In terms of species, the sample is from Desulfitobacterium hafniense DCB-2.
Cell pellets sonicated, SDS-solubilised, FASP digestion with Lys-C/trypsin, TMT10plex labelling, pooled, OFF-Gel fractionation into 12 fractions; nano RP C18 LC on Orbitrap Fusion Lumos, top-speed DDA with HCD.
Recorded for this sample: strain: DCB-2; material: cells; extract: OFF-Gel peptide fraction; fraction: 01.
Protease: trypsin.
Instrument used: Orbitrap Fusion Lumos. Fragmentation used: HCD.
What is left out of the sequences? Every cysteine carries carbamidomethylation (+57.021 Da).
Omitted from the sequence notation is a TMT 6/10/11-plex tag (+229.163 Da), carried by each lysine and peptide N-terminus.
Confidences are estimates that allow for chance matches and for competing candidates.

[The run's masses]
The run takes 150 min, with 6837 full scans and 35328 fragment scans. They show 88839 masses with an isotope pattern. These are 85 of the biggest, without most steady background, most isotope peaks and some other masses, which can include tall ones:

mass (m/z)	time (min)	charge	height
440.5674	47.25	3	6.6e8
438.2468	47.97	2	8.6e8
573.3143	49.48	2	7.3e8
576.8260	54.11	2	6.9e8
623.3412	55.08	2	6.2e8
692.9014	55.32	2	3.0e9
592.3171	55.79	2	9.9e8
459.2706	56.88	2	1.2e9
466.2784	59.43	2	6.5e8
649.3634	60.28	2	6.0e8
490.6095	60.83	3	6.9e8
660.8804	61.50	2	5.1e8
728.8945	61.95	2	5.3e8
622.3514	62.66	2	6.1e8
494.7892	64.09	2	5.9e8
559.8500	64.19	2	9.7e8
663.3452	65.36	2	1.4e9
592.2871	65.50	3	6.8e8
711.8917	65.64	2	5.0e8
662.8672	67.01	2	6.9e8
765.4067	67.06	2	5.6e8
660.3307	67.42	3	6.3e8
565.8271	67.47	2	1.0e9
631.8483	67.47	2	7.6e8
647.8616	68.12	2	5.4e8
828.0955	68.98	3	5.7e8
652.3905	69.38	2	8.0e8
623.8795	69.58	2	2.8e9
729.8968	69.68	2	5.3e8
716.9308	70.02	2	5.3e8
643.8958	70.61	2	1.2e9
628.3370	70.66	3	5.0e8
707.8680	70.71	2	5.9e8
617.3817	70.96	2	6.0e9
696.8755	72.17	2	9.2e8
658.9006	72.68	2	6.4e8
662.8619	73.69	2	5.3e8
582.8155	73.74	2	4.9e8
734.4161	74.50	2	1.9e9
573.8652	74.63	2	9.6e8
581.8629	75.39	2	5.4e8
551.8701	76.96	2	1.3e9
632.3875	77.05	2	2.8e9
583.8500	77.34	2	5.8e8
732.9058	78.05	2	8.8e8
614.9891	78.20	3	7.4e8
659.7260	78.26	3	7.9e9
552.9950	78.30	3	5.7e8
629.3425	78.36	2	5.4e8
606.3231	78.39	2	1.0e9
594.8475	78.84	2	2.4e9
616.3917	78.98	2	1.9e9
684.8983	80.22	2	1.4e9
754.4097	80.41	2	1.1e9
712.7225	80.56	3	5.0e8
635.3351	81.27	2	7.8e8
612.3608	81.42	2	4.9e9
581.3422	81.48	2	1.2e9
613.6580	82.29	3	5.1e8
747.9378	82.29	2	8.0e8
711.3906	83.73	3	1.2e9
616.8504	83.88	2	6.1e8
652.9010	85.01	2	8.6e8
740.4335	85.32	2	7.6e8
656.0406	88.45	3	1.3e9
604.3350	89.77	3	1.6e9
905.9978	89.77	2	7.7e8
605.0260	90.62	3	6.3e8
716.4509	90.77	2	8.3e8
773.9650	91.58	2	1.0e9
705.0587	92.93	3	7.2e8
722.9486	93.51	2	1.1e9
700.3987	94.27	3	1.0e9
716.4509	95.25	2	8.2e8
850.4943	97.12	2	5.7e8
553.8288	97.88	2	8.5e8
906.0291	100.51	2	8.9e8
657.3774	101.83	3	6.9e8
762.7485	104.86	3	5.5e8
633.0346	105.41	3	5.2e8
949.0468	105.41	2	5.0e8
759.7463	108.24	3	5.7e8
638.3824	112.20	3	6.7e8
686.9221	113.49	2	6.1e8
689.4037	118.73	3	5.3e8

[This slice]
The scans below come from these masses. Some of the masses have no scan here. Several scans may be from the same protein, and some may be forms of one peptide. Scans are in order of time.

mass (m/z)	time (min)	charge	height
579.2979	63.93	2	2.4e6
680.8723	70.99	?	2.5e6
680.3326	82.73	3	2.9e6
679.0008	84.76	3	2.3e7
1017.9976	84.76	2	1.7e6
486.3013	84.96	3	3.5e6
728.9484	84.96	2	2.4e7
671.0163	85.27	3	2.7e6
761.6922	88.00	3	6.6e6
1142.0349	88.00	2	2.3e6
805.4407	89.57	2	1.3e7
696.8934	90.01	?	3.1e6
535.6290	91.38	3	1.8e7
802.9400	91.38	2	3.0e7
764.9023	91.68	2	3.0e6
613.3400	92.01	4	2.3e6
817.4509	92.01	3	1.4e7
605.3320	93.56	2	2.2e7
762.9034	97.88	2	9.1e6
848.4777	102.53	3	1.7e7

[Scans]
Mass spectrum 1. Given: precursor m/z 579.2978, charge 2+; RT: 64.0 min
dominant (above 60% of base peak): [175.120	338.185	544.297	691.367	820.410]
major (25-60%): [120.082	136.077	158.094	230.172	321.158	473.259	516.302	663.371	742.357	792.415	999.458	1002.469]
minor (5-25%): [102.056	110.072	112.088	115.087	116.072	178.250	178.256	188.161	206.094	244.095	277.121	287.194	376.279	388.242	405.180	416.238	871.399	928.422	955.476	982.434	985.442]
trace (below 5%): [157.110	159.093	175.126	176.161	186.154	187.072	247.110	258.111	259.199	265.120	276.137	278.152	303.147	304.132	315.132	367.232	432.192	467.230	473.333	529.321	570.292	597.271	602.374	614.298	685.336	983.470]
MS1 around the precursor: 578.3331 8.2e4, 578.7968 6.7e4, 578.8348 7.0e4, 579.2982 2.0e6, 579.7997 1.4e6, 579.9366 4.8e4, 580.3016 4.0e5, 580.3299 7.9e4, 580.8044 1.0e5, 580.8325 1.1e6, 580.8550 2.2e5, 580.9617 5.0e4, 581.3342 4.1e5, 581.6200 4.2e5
Sequences that fit:
* GEGAFEYR: almost certain, 99%
Source protein: Swt1-like HEPN domain-containing protein (Dhaf_0639, B8FV58)
Ions assigned: y1 (175.120); y2 (338.185); y3 (467.230); y4 (614.298); y5 (685.336); y6 (742.357); y7 (871.399); b1 (287.194); b2 (416.238); b3 (473.259); b4 (544.297); b5 (691.367); b6 (820.410); b7 (983.470); y1-H2O (157.110); y1-NH3 (158.094); y2-NH3 (321.158); y4-NH3 (597.271); a1 (259.199); a2 (388.242); a4 (516.302); a5 (663.371); a6 (792.415); a7 (955.476); precursor-H2O^2 (570.292); EG internal (187.072); EGA internal (258.111); GAF internal (276.137); FE internal (277.121); EGAF internal (405.180); imm E (102.056); imm R-NH3 (112.088); imm F (120.082); imm Y (136.077); whole tag (230.172)

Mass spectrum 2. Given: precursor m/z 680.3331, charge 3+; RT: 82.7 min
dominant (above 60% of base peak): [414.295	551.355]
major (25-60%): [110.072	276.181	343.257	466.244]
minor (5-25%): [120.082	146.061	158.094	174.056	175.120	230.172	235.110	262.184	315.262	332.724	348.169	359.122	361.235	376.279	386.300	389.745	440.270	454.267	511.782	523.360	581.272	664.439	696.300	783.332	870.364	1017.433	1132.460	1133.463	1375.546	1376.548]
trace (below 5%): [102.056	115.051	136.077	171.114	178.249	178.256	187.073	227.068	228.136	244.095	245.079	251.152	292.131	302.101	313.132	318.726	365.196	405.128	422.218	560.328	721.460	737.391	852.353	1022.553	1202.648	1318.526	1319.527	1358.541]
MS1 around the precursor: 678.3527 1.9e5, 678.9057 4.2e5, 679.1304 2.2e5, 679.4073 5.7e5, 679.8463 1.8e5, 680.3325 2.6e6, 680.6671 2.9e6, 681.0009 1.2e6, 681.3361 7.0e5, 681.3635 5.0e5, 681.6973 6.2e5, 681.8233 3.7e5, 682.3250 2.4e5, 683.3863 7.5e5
Sequences that fit:
* LAHLGGEDFSSDDTW[+3.9949]R: highly likely, 90%
Source protein: Swt1-like HEPN domain-containing protein (Dhaf_0639, B8FV58)
Ions assigned: y1 (175.120); y2 (365.196); y3 (466.244); y4 (581.272); y5 (696.300); y6 (783.332); y7 (870.364); y8 (1017.433); y9 (1132.460); y11 (1318.526); y12 (1375.546); b1 (343.257); b2 (414.295); b3 (551.355); b3^2 (276.181); b4 (664.439); b4^2 (332.724); b5 (721.460); b5^2 (361.235); b6^2 (389.745); b7^2 (454.267); b8 (1022.553); b8^2 (511.782); y1-NH3 (158.094); y2-NH3 (348.169); y7-H2O (852.353); a1 (315.262); a2 (386.300); a3 (523.360); GG internal (115.051); LG internal (171.114); GE internal (187.073); ED-H2O internal (227.068); LGG internal (228.136); FS internal (235.110); GGE internal (244.095); ED internal (245.079); HL internal (251.152); TW[+3.9949] internal (292.131); GED internal (302.101); GGED internal (359.122); SSDD internal (405.128); imm E (102.056); imm H (110.072); imm F (120.082); whole tag (230.172); y9 13C (1133.463); y11 13C (1319.527); y12 13C (1376.548)

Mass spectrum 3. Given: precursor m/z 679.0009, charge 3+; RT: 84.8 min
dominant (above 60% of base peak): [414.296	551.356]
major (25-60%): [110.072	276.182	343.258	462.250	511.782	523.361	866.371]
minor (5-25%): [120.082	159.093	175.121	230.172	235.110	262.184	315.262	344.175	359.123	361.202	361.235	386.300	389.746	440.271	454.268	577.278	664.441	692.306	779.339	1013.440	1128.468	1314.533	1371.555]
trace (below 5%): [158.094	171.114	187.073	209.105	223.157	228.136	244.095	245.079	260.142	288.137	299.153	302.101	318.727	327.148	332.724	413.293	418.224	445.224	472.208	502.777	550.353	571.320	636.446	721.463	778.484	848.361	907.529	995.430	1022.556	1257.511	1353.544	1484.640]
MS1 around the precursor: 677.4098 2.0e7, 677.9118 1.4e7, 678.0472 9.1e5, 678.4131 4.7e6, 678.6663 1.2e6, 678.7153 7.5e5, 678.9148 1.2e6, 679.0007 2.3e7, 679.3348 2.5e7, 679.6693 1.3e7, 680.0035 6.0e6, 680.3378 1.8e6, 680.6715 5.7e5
Relative to scan 2, the neutral mass is about 4.00 Da lighter. Shared peaks include scan 2's b4^2, b5, b5^2, b6^2, b7^2, b8, b8^2 and y1. Moved by the same mass: scan 2's y2 to 361.202, y3 to 462.250, y4 to 577.278, y5 to 692.306, y6 to 779.339.
Sequences that fit:
* LAHLGGEDFSSDDTWR: almost certain, 99%
Source protein: Swt1-like HEPN domain-containing protein (Dhaf_0639, B8FV58)
Ions assigned: y1 (175.121); y2 (361.202); y3 (462.250); y4 (577.278); y5 (692.306); y6 (779.339); y7 (866.371); y8 (1013.440); y9 (1128.468); y10 (1257.511); y11 (1314.533); y12 (1371.555); y13 (1484.640); b1 (343.258); b2 (414.296); b3 (551.356); b3^2 (276.182); b4 (664.441); b4^2 (332.724); b5 (721.463); b5^2 (361.235); b6 (778.484); b6^2 (389.746); b7 (907.529); b7^2 (454.268); b8 (1022.556); b8^2 (511.782); y1-NH3 (158.094); y2-NH3 (344.175); y3-NH3 (445.224); y7-H2O (848.361); y8-H2O (995.430); y12-H2O (1353.544); b8-H2O^2 (502.777); a1 (315.262); a2 (386.300); a3 (523.361); a4 (636.446); LG internal (171.114); GE internal (187.073); AH internal (209.105); LGG internal (228.136); FS internal (235.110); GGE internal (244.095); ED internal (245.079); TW-CO internal (260.142); TW internal (288.137); GED internal (302.101); GGED internal (359.123); imm H (110.072); imm F (120.082); imm W (159.093); whole tag (230.172)

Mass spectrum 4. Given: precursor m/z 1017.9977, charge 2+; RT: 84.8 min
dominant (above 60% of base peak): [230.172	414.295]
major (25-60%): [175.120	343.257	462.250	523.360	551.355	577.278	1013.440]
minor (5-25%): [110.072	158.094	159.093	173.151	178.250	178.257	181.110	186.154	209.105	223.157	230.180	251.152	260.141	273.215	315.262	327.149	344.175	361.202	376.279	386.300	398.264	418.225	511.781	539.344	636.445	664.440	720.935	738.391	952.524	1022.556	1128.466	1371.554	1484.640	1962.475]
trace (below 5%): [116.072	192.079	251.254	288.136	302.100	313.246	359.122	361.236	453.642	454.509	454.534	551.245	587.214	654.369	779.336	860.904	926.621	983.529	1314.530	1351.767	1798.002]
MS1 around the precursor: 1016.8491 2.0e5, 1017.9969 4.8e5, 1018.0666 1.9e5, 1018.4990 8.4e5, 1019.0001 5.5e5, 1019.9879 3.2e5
Same neutral mass as scan 3, at another charge and at about the same time. Shared peaks include that scan's y3, y4, y6, y8, y9, y11, y12 and y13.
Sequences that fit:
* LAHLGGEDFSSDDTWR: almost certain, 99%
Source protein: Swt1-like HEPN domain-containing protein (Dhaf_0639, B8FV58)
Ions assigned: y1 (175.120); y2 (361.202); y3 (462.250); y4 (577.278); y6 (779.336); y8 (1013.440); y9 (1128.466); y11 (1314.530); y12 (1371.554); y13 (1484.640); b1 (343.257); b2 (414.295); b3 (551.355); b4 (664.440); b8 (1022.556); b8^2 (511.781); y1-NH3 (158.094); y2-NH3 (344.175); a1 (315.262); a2 (386.300); a3 (523.360); a4 (636.445); AH-CO internal (181.110); AH internal (209.105); HL-CO internal (223.157); HL internal (251.152); TW-CO internal (260.141); TW internal (288.136); GED internal (302.100); GGED internal (359.122); imm H (110.072); imm W (159.093); whole tag (230.172)

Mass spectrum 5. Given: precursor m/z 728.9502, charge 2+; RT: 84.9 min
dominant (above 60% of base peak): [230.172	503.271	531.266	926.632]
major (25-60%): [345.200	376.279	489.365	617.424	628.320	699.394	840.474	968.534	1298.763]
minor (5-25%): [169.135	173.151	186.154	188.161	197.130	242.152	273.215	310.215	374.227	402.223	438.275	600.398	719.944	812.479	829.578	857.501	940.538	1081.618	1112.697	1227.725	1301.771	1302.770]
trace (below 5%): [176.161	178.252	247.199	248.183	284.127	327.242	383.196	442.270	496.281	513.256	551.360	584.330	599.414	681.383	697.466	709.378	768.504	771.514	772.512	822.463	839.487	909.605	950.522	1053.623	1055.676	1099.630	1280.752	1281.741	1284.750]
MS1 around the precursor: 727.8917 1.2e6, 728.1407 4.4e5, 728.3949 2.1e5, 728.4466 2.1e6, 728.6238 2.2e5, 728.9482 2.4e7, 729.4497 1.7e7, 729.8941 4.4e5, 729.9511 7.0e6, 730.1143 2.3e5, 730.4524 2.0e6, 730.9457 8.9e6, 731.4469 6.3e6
Sequences that fit:
* DGEPVIQLK: almost certain, 99%
Source protein: Swt1-like HEPN domain-containing protein (Dhaf_0639, B8FV58)
Ions assigned: y1 (376.279); y2 (489.365); y3 (617.424); y5 (829.578); y6 (926.632); y7 (1055.676); y8 (1112.697); b1 (345.200); b2 (402.223); b3 (531.266); b4 (628.320); b6 (840.474); b7 (968.534); b8 (1081.618); y3-H2O (599.414); y3-NH3 (600.398); y6-NH3 (909.605); b3-H2O (513.256); b5-H2O (709.378); b6-H2O (822.463); b7-H2O (950.522); a2 (374.227); a3 (503.271); a6 (812.479); a7 (940.538); a8 (1053.623); precursor-H2O^2 (719.944); PV-CO internal (169.135); PV internal (197.130); IQ internal (242.152); GEP internal (284.127); PVI internal (310.215); GEPV internal (383.196); PVIQ internal (438.275); PVIQL internal (551.360); whole tag (230.172)

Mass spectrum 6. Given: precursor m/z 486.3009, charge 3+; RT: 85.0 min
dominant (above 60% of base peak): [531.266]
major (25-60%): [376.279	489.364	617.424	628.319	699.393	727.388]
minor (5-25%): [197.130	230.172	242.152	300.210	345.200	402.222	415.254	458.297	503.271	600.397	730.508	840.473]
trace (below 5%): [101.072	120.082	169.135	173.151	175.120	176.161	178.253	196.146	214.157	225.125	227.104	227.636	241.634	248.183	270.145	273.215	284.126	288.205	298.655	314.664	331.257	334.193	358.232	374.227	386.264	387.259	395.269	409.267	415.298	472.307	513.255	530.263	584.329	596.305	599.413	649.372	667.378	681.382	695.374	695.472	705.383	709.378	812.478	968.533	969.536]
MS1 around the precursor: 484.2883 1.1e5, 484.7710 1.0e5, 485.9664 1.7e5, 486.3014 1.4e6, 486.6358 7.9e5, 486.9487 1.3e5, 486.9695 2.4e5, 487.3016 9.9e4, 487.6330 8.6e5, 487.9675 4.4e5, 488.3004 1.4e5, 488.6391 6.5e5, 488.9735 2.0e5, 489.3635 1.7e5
The same neutral mass as scan 5, at another charge and at about the same time. The peaks in common include scan 5's b2, b3, b4, b6, b7, y1, y2 and y3.
Sequences that fit:
* DGEPVIQLK: almost certain, 99%
Source protein: Swt1-like HEPN domain-containing protein (Dhaf_0639, B8FV58)
Ions assigned: y1 (376.279); y2 (489.364); y3 (617.424); y4 (730.508); b1 (345.200); b2 (402.222); b3 (531.266); b4 (628.319); b5 (727.388); b6 (840.473); b7 (968.533); y3-H2O (599.413); y3-NH3 (600.397); b3-H2O (513.255); b5-H2O (709.378); a2 (374.227); a3 (503.271); a5 (699.393); a6 (812.478); PV-CO internal (169.135); PV internal (197.130); IQ-CO internal (214.157); EP internal (227.104); IQ internal (242.152); GEP internal (284.126); imm Q (101.072); whole tag (230.172); b7 13C (969.536)

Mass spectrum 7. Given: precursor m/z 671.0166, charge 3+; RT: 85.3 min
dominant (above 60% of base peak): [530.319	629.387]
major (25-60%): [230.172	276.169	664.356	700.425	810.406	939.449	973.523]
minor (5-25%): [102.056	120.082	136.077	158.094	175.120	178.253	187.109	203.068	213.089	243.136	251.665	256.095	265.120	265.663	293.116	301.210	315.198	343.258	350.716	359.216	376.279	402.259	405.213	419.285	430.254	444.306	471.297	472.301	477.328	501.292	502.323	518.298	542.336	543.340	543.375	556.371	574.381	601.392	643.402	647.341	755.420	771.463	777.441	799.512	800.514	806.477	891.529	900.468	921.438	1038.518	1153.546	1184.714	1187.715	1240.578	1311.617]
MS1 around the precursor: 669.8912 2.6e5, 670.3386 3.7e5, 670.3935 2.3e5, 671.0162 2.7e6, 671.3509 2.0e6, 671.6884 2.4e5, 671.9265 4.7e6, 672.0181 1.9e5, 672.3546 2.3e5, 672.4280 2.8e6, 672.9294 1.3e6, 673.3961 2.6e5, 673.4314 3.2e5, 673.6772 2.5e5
Sequences that fit:
* ATQVAASDVEYEIETR: almost certain, 99%
Source protein: Swt1-like HEPN domain-containing protein (Dhaf_0639, B8FV58)
Ions assigned: y1 (175.120); y2 (276.169); y3 (405.213); y4 (518.298); y5 (647.341); y6 (810.406); y7 (939.449); y8 (1038.518); y9 (1153.546); y10 (1240.578); y11 (1311.617); b1 (301.210); b2 (402.259); b3 (530.319); b4 (629.387); b5 (700.425); b6 (771.463); b8 (973.523); y1-NH3 (158.094); y7-H2O (921.438); a3 (502.323); a4 (601.392); SD internal (203.068); EI internal (243.136); EY-CO internal (265.120); EY internal (293.116); imm E (102.056); imm Y (136.077); whole tag (230.172)

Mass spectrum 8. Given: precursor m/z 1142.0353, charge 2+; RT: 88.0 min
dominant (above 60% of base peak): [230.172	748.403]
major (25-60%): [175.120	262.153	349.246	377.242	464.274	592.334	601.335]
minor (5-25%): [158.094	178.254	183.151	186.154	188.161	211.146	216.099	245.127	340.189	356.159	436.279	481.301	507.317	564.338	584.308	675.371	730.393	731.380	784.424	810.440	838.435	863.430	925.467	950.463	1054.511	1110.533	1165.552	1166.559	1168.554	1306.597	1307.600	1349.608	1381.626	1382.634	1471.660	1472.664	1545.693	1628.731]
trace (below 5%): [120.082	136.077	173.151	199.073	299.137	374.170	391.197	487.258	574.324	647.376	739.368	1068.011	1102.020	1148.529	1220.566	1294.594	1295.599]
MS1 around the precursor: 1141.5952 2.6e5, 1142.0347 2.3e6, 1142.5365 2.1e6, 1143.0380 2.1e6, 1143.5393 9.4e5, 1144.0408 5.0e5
Sequences that fit:
* FSQM[+15.9949]YSENTSDFPLESR: almost certain, 99%
Source protein: Swt1-like HEPN domain-containing protein (Dhaf_0639, B8FV58)
Ions assigned: y1 (175.120); y2 (262.153); y3 (391.197); y5 (601.335); y6 (748.403); y7 (863.430); y8 (950.463); y10 (1165.552); y11 (1294.594); y12 (1381.626); b1 (377.242); b2 (464.274); b3 (592.334); b4 (739.368); y1-NH3 (158.094); y2-NH3 (245.127); y3-NH3 (374.170); y4-NH3 (487.258); y5-NH3 (584.308); y6-H2O (730.393); y6-NH3 (731.380); y10-NH3 (1148.529); b3-H2O (574.324); b4-CH4SO (675.371); b5-CH4SO (838.435); b6-CH4SO (925.467); b7-CH4SO (1054.511); b8-CH4SO (1168.554); b11-CH4SO (1471.660); a1 (349.246); a2 (436.279); a3 (564.338); PL-CO internal (183.151); PL internal (211.146); SQ internal (216.099); PLE internal (340.189); imm F (120.082); imm Y (136.077); whole tag (230.172); y10 13C (1166.559); y11 13C (1295.599); y12 13C (1382.634); b11-CH4SO 13C (1472.664)

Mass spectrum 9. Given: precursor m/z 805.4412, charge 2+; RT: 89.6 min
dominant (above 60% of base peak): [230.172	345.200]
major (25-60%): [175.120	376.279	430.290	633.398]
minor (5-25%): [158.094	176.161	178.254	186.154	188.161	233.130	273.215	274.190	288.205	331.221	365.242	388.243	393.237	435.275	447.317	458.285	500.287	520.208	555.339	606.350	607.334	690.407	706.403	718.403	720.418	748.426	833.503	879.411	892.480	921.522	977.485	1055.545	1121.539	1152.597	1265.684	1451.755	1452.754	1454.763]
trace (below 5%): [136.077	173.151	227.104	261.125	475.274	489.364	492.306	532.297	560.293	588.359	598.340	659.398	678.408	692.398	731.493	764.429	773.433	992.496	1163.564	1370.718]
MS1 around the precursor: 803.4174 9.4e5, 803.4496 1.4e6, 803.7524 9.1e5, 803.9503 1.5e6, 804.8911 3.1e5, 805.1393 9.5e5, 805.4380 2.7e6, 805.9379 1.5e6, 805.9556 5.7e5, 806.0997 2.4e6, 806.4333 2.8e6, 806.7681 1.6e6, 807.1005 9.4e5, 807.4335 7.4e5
Sequences that fit:
* DLPYSGDWAK: almost certain, 99%
Source protein: Swt1-like HEPN domain-containing protein (Dhaf_0639, B8FV58)
Ions assigned: y1 (376.279); y2 (447.317); y3 (633.398); y4 (748.426); y6 (892.480); y7 (1055.545); y8 (1152.597); y9 (1265.684); b1 (345.200); b2 (458.285); b3 (555.339); b4 (718.403); b7 (977.485); b8 (1163.564); a2 (430.290); a4 (690.407); PY-CO internal (233.130); PY internal (261.125); PYSGD internal (520.208); imm Y (136.077); whole tag (230.172)

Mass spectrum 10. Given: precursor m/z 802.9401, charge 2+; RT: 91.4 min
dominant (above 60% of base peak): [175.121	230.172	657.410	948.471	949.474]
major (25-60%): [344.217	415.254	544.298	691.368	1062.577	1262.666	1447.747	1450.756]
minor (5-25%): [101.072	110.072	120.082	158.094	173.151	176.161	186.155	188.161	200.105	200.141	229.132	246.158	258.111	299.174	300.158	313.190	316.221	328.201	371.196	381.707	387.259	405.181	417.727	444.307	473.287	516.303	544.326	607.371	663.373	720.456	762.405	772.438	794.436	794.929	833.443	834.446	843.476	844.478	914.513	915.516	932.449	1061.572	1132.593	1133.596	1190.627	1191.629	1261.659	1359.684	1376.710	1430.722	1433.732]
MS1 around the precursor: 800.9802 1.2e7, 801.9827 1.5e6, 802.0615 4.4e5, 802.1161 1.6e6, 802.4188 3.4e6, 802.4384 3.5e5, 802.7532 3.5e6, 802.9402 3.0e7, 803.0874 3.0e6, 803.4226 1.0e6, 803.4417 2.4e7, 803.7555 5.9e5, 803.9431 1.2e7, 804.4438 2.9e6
Sequences that fit:
* NAEFAADLAQVAR: almost certain, 99%
Source protein: Swt1-like HEPN domain-containing protein (Dhaf_0639, B8FV58)
Ions assigned: y1 (175.121); y2 (246.158); y4 (473.287); y5 (544.326); y6 (657.410); y7 (772.438); y8 (843.476); y9 (914.513); y11 (1190.627); y12 (1261.659); b1 (344.217); b2 (415.254); b3 (544.298); b4 (691.368); b5 (762.405); b6 (833.443); b7 (948.471); b9 (1132.593); y1-NH3 (158.094); y2-NH3 (229.132); y3-NH3 (328.201); a1 (316.221); a2 (387.259); a3 (516.303); a4 (663.373); AQ internal (200.105); AAD internal (258.111); AQV internal (299.174); ADL internal (300.158); LAQ internal (313.190); AADL internal (371.196); FAAD internal (405.181); imm Q (101.072); imm F (120.082); whole tag (230.172)

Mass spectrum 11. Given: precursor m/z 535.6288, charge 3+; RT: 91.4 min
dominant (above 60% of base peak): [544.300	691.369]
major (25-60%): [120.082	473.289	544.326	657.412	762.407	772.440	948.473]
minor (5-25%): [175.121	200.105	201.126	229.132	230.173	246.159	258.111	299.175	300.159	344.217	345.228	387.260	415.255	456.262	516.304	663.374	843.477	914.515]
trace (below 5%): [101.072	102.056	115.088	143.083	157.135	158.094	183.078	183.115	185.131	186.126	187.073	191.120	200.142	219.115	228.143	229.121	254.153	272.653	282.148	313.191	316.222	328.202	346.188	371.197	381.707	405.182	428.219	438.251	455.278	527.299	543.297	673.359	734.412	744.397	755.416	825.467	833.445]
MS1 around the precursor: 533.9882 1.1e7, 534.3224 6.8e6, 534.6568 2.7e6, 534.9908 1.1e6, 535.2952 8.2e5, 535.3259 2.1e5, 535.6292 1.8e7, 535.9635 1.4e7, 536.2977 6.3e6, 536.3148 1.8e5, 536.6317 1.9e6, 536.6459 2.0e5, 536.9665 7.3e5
The same neutral mass as scan 10, at another charge and at about the same time. The peaks in common include scan 10's y1, y2, y4, y5, y6, y7, y8 and y9.
Sequences that fit:
* NAEFAADLAQVAR: almost certain, 99%
Source protein: Swt1-like HEPN domain-containing protein (Dhaf_0639, B8FV58)
Ions assigned: y1 (175.121); y2 (246.159); y3 (345.228); y4 (473.289); y5 (544.326); y6 (657.412); y7 (772.440); y8 (843.477); y9 (914.515); b1 (344.217); b2 (415.255); b3 (544.300); b4 (691.369); b5 (762.407); b6 (833.445); b7 (948.473); y1-NH3 (158.094); y2-NH3 (229.132); y3-NH3 (328.202); y4-H2O (455.278); y4-NH3 (456.262); y5-NH3 (527.299); y7-NH3 (755.416); y8-H2O (825.467); b4-H2O (673.359); b5-H2O (744.397); a1 (316.222); a2 (387.260); a3 (516.304); a4 (663.374); a5 (734.412); AA-CO internal (115.088); AA internal (143.083); LA-CO internal (157.135); LA internal (185.131); AD internal (187.073); FA-CO internal (191.120); AQ internal (200.105); DL-CO internal (201.126); FA internal (219.115); DL internal (229.121); AAD internal (258.111); AQV internal (299.175); ADL internal (300.159); LAQ internal (313.191); AADL internal (371.197); FAAD internal (405.182); DLAQ internal (428.219); imm Q (101.072); imm E (102.056); imm F (120.082); whole tag (230.173)

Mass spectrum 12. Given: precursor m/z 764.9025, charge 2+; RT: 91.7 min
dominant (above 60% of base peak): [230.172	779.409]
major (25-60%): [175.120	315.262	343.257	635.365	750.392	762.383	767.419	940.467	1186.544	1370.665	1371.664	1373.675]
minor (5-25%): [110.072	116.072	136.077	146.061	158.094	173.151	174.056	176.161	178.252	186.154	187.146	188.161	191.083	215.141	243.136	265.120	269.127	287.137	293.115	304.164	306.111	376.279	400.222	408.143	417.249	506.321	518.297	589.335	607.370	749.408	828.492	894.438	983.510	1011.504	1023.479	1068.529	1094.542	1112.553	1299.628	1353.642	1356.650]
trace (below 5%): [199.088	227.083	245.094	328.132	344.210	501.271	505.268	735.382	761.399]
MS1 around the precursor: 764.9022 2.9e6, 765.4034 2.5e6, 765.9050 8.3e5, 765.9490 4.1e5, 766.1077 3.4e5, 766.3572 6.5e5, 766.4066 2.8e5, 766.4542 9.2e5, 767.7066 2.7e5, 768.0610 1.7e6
Sequences that fit:
* LYEDW[+3.9949]ATLER: highly likely, 90%
Source protein: Swt1-like HEPN domain-containing protein (Dhaf_0639, B8FV58)
Ions assigned: y1 (175.120); y2 (304.164); y3 (417.249); y4 (518.297); y5 (589.335); y6 (779.409); y7 (894.438); y8 (1023.479); y9 (1186.544); b1 (343.257); b2 (506.321); b3 (635.365); b4 (750.392); b5 (940.467); b6 (1011.504); b7 (1112.553); y1-NH3 (158.094); y2-NH3 (287.137); y3-NH3 (400.222); y4-NH3 (501.271); y6-H2O (761.399); y6-NH3 (762.383); b7-H2O (1094.542); a1 (315.262); a3 (607.370); a6 (983.510); TL-CO internal (187.146); TL internal (215.141); LE internal (243.136); YE-CO internal (265.120); YE internal (293.115); DW[+3.9949] internal (306.111); YED internal (408.143); imm Y (136.077); whole tag (230.172)

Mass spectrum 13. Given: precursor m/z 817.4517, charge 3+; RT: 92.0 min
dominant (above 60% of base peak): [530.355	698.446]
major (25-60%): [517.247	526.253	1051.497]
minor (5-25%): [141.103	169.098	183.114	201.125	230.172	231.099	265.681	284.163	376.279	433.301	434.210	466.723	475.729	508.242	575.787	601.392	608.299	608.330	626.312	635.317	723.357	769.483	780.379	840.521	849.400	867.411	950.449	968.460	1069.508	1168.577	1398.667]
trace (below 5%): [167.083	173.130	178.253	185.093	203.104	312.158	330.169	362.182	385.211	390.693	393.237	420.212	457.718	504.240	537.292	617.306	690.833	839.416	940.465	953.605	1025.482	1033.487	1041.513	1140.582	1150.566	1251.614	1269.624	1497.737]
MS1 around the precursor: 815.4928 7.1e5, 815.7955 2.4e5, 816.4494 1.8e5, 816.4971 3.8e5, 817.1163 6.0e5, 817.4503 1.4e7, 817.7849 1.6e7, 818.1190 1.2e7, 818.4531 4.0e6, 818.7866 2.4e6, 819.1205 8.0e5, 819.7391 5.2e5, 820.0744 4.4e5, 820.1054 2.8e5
Sequences that fit:
* YGSADGSTTVTEVLAAPAPGK: almost certain, 99%
Source protein: Swt1-like HEPN domain-containing protein (Dhaf_0639, B8FV58)
Ions assigned: y1 (376.279); y2 (433.301); y3 (530.355); y3^2 (265.681); y4 (601.392); y5 (698.446); y6 (769.483); y7 (840.521); y8 (953.605); b1 (393.237); b3 (537.292); b4 (608.330); b5 (723.357); b6 (780.379); b7 (867.411); b8 (968.460); b9 (1069.508); b10 (1168.577); b11 (1269.624); b12 (1398.667); b13 (1497.737); b7-H2O (849.400); b8-H2O (950.449); b9-H2O (1051.497); b10-H2O (1150.566); b11-H2O (1251.614); a7 (839.416); a8 (940.465); a9 (1041.513); a10 (1140.582); AP-CO internal (141.103); AP internal (169.098); TV-CO internal (173.130); TV-H2O internal (183.114); TT-H2O internal (185.093); TV internal (201.125); TT internal (203.104); TE internal (231.099); VTE-H2O internal (312.158); VTE internal (330.169); whole tag (230.172)

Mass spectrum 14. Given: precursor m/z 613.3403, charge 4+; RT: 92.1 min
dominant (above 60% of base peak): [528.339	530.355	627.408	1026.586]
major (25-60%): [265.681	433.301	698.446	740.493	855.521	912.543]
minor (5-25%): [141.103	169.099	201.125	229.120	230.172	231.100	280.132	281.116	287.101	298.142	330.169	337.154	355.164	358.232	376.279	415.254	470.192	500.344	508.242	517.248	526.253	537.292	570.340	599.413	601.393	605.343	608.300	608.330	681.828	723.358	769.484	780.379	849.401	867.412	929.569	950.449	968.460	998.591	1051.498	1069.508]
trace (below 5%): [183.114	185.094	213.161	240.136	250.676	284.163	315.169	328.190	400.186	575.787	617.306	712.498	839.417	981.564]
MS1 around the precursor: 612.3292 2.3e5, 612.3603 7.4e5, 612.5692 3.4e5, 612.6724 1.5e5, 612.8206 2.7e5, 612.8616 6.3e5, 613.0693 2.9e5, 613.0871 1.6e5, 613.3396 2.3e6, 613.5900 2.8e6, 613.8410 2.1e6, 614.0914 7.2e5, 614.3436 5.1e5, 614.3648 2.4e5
Same neutral mass as scan 13, at another charge and at about the same time. Recurring here: that scan's b9, y1, y2, y3, y3^2, y4, y5 and y6.
Sequences that fit:
* YGSADGSTTVTEVLAAPAPGK: almost certain, 99%
Source protein: Swt1-like HEPN domain-containing protein (Dhaf_0639, B8FV58)
Ions assigned: y1 (376.279); y2 (433.301); y3 (530.355); y3^2 (265.681); y4 (601.393); y5 (698.446); y6 (769.484); b3 (537.292); b4 (608.330); b5 (723.358); b6 (780.379); b7 (867.412); b8 (968.460); b9 (1069.508); b7-H2O (849.401); b8-H2O (950.449); b9-H2O (1051.498); a7 (839.417); AAP internal (240.136); VTE internal (330.169); whole tag (230.172)

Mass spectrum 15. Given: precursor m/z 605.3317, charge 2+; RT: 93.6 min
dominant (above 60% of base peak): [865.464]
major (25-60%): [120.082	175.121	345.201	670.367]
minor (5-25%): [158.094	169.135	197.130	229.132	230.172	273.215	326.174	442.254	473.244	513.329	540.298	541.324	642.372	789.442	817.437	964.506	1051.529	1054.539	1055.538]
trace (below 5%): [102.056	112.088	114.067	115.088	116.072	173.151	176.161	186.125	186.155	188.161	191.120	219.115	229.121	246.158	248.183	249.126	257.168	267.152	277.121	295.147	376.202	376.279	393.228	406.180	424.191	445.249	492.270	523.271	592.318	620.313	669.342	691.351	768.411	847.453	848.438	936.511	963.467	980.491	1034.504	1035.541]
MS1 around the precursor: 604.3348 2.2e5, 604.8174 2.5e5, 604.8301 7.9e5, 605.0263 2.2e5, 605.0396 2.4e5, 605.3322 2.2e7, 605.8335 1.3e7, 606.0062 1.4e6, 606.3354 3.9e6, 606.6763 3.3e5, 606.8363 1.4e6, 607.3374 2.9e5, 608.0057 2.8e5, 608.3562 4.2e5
Sequences that fit:
* DPVEFFAR: almost certain, 99%
Source protein: Swt1-like HEPN domain-containing protein (Dhaf_0639, B8FV58)
Ions assigned: y1 (175.121); y2 (246.158); y3 (393.228); y4 (540.298); y5 (669.342); y6 (768.411); y7 (865.464); b1 (345.201); b2 (442.254); b3 (541.324); b4 (670.367); b5 (817.437); b6 (964.506); b7 (1035.541); y1-NH3 (158.094); y2-NH3 (229.132); y3-NH3 (376.202); y4-NH3 (523.271); y7-H2O (847.453); y7-NH3 (848.438); a3 (513.329); a4 (642.372); a5 (789.442); a6 (936.511); PV-CO internal (169.135); FA-CO internal (191.120); PV internal (197.130); FA internal (219.115); VE internal (229.121); EF-CO internal (249.126); FF-CO internal (267.152); EF internal (277.121); FF internal (295.147); PVE internal (326.174); EFF-H2O internal (406.180); EFF internal (424.191); PVEF internal (473.244); PVEFF internal (620.313); PVEFFA internal (691.351); imm E (102.056); imm R-NH3 (112.088); imm F (120.082); whole tag (230.172)

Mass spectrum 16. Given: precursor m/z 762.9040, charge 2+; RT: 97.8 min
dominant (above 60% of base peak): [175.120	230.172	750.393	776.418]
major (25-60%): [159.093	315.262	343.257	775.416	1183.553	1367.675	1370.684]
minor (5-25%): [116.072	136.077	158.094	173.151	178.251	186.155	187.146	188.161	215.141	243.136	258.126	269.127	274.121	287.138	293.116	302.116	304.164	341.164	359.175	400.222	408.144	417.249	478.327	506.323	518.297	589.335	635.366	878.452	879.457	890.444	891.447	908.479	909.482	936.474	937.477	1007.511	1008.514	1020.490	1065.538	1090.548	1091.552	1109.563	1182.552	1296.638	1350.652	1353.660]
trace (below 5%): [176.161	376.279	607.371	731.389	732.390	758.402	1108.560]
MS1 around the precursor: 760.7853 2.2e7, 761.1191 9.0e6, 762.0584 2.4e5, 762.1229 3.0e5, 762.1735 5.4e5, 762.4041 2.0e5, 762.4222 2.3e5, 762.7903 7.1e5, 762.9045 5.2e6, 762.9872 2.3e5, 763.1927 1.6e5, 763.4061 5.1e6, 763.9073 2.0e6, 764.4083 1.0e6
Relative to scan 12, this peptide measures about 4.00 Da lighter. Recurring here: that scan's b2, b3, b4, y1, y2, y3, y4 and y5. Shifted by that mass: that scan's b5 to 936.474, b6 to 1007.511, b7 to 1108.560, y6 to 775.416, y7 to 890.444.
Sequences that fit:
* LYEDWATLER: almost certain, 99%
Source protein: Swt1-like HEPN domain-containing protein (Dhaf_0639, B8FV58)
Ions assigned: y1 (175.120); y2 (304.164); y3 (417.249); y4 (518.297); y5 (589.335); y6 (775.416); y7 (890.444); y9 (1182.552); b1 (343.257); b2 (506.323); b3 (635.366); b4 (750.393); b5 (936.474); b6 (1007.511); b7 (1108.560); y1-NH3 (158.094); y2-NH3 (287.138); y3-NH3 (400.222); b7-H2O (1090.548); a1 (315.262); a2 (478.327); a3 (607.371); a5 (908.479); TL-CO internal (187.146); TL internal (215.141); LE internal (243.136); WA internal (258.126); DW-CO internal (274.121); YE internal (293.116); DW internal (302.116); WAT-H2O internal (341.164); WAT internal (359.175); YED internal (408.144); imm Y (136.077); imm W (159.093); whole tag (230.172)

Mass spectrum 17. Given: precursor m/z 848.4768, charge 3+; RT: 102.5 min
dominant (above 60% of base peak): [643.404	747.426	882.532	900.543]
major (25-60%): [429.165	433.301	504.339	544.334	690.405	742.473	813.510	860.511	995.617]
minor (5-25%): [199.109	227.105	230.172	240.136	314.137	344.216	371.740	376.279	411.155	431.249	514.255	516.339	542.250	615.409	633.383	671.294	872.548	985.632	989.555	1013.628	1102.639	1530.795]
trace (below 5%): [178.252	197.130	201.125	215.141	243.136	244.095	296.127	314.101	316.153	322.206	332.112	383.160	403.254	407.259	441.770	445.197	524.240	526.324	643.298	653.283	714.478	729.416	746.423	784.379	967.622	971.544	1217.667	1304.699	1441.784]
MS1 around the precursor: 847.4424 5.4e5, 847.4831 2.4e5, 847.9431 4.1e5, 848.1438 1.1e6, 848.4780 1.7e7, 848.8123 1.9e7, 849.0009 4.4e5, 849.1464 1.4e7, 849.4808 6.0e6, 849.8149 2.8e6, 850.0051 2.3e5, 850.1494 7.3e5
Sequences that fit:
* NSLVVASIPESDIEIGGEAGK: almost certain, 99%
Source protein: Swt1-like HEPN domain-containing protein (Dhaf_0639, B8FV58)
Ions assigned: y1 (376.279); y2 (433.301); y3 (504.339); y4 (633.383); y5 (690.405); y6 (747.426); y7 (860.511); y8 (989.555); y9 (1102.639); y10 (1217.667); y11 (1304.699); y13 (1530.795); b1 (344.216); b2 (431.249); b3 (544.334); b4 (643.404); b5 (742.473); b6 (813.510); b7 (900.543); b8 (1013.628); b12 (1441.784); y6-H2O (729.416); y8-H2O (971.544); b3-H2O (526.324); b7-H2O (882.532); b8-H2O (995.617); a2 (403.254); a3 (516.339); a4 (615.409); a5 (714.478); a7 (872.548); a8 (985.632); PE-CO internal (199.109); SL internal (201.125); IE-CO internal (215.141); PE internal (227.105); IE internal (243.136); GGE internal (244.095); PES-H2O internal (296.127); ESD-H2O internal (314.101); PES internal (314.137); SDI internal (316.153); ESD internal (332.112); PESD internal (429.165); ESDI internal (445.197); PESDI internal (542.250); PESDIE internal (671.294); whole tag (230.172)

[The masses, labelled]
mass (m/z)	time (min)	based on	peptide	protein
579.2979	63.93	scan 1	GEGAFEYR	Swt1-like HEPN domain-containing protein (B8FV58)
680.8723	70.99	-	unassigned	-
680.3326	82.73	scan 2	LAHLGGEDFSSDDTW[+3.9949]R	Swt1-like HEPN domain-containing protein (B8FV58)
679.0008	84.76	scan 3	LAHLGGEDFSSDDTWR	Swt1-like HEPN domain-containing protein (B8FV58)
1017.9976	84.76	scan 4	LAHLGGEDFSSDDTWR	Swt1-like HEPN domain-containing protein (B8FV58)
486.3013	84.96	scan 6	DGEPVIQLK	Swt1-like HEPN domain-containing protein (B8FV58)
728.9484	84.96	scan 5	DGEPVIQLK	Swt1-like HEPN domain-containing protein (B8FV58)
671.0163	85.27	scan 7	ATQVAASDVEYEIETR	Swt1-like HEPN domain-containing protein (B8FV58)
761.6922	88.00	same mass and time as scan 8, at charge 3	FSQM[+15.9949]YSENTSDFPLESR	Swt1-like HEPN domain-containing protein (B8FV58)
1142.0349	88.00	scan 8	FSQM[+15.9949]YSENTSDFPLESR	Swt1-like HEPN domain-containing protein (B8FV58)
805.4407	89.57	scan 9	DLPYSGDWAK	Swt1-like HEPN domain-containing protein (B8FV58)
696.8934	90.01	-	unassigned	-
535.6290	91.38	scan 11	NAEFAADLAQVAR	Swt1-like HEPN domain-containing protein (B8FV58)
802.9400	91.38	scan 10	NAEFAADLAQVAR	Swt1-like HEPN domain-containing protein (B8FV58)
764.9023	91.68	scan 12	LYEDW[+3.9949]ATLER	Swt1-like HEPN domain-containing protein (B8FV58)
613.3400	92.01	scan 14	YGSADGSTTVTEVLAAPAPGK	Swt1-like HEPN domain-containing protein (B8FV58)
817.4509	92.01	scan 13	YGSADGSTTVTEVLAAPAPGK	Swt1-like HEPN domain-containing protein (B8FV58)
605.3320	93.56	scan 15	DPVEFFAR	Swt1-like HEPN domain-containing protein (B8FV58)
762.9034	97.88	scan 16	LYEDWATLER	Swt1-like HEPN domain-containing protein (B8FV58)
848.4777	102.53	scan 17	NSLVVASIPESDIEIGGEAGK	Swt1-like HEPN domain-containing protein (B8FV58)

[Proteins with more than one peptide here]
- Scans 1, 2, 3, 4, 5, 6, 7, 8, 9, 10, 11, 12, 13, 14, 15, 16 and 17: 11 peptides of Swt1-like HEPN domain-containing protein (Dhaf_0639, B8FV58). These scans cover residues 51-60, 104-119, 148-168, 203-231, 253-261, 425-445, 495-511, 533-542 and 706-721 of its 1137 residues.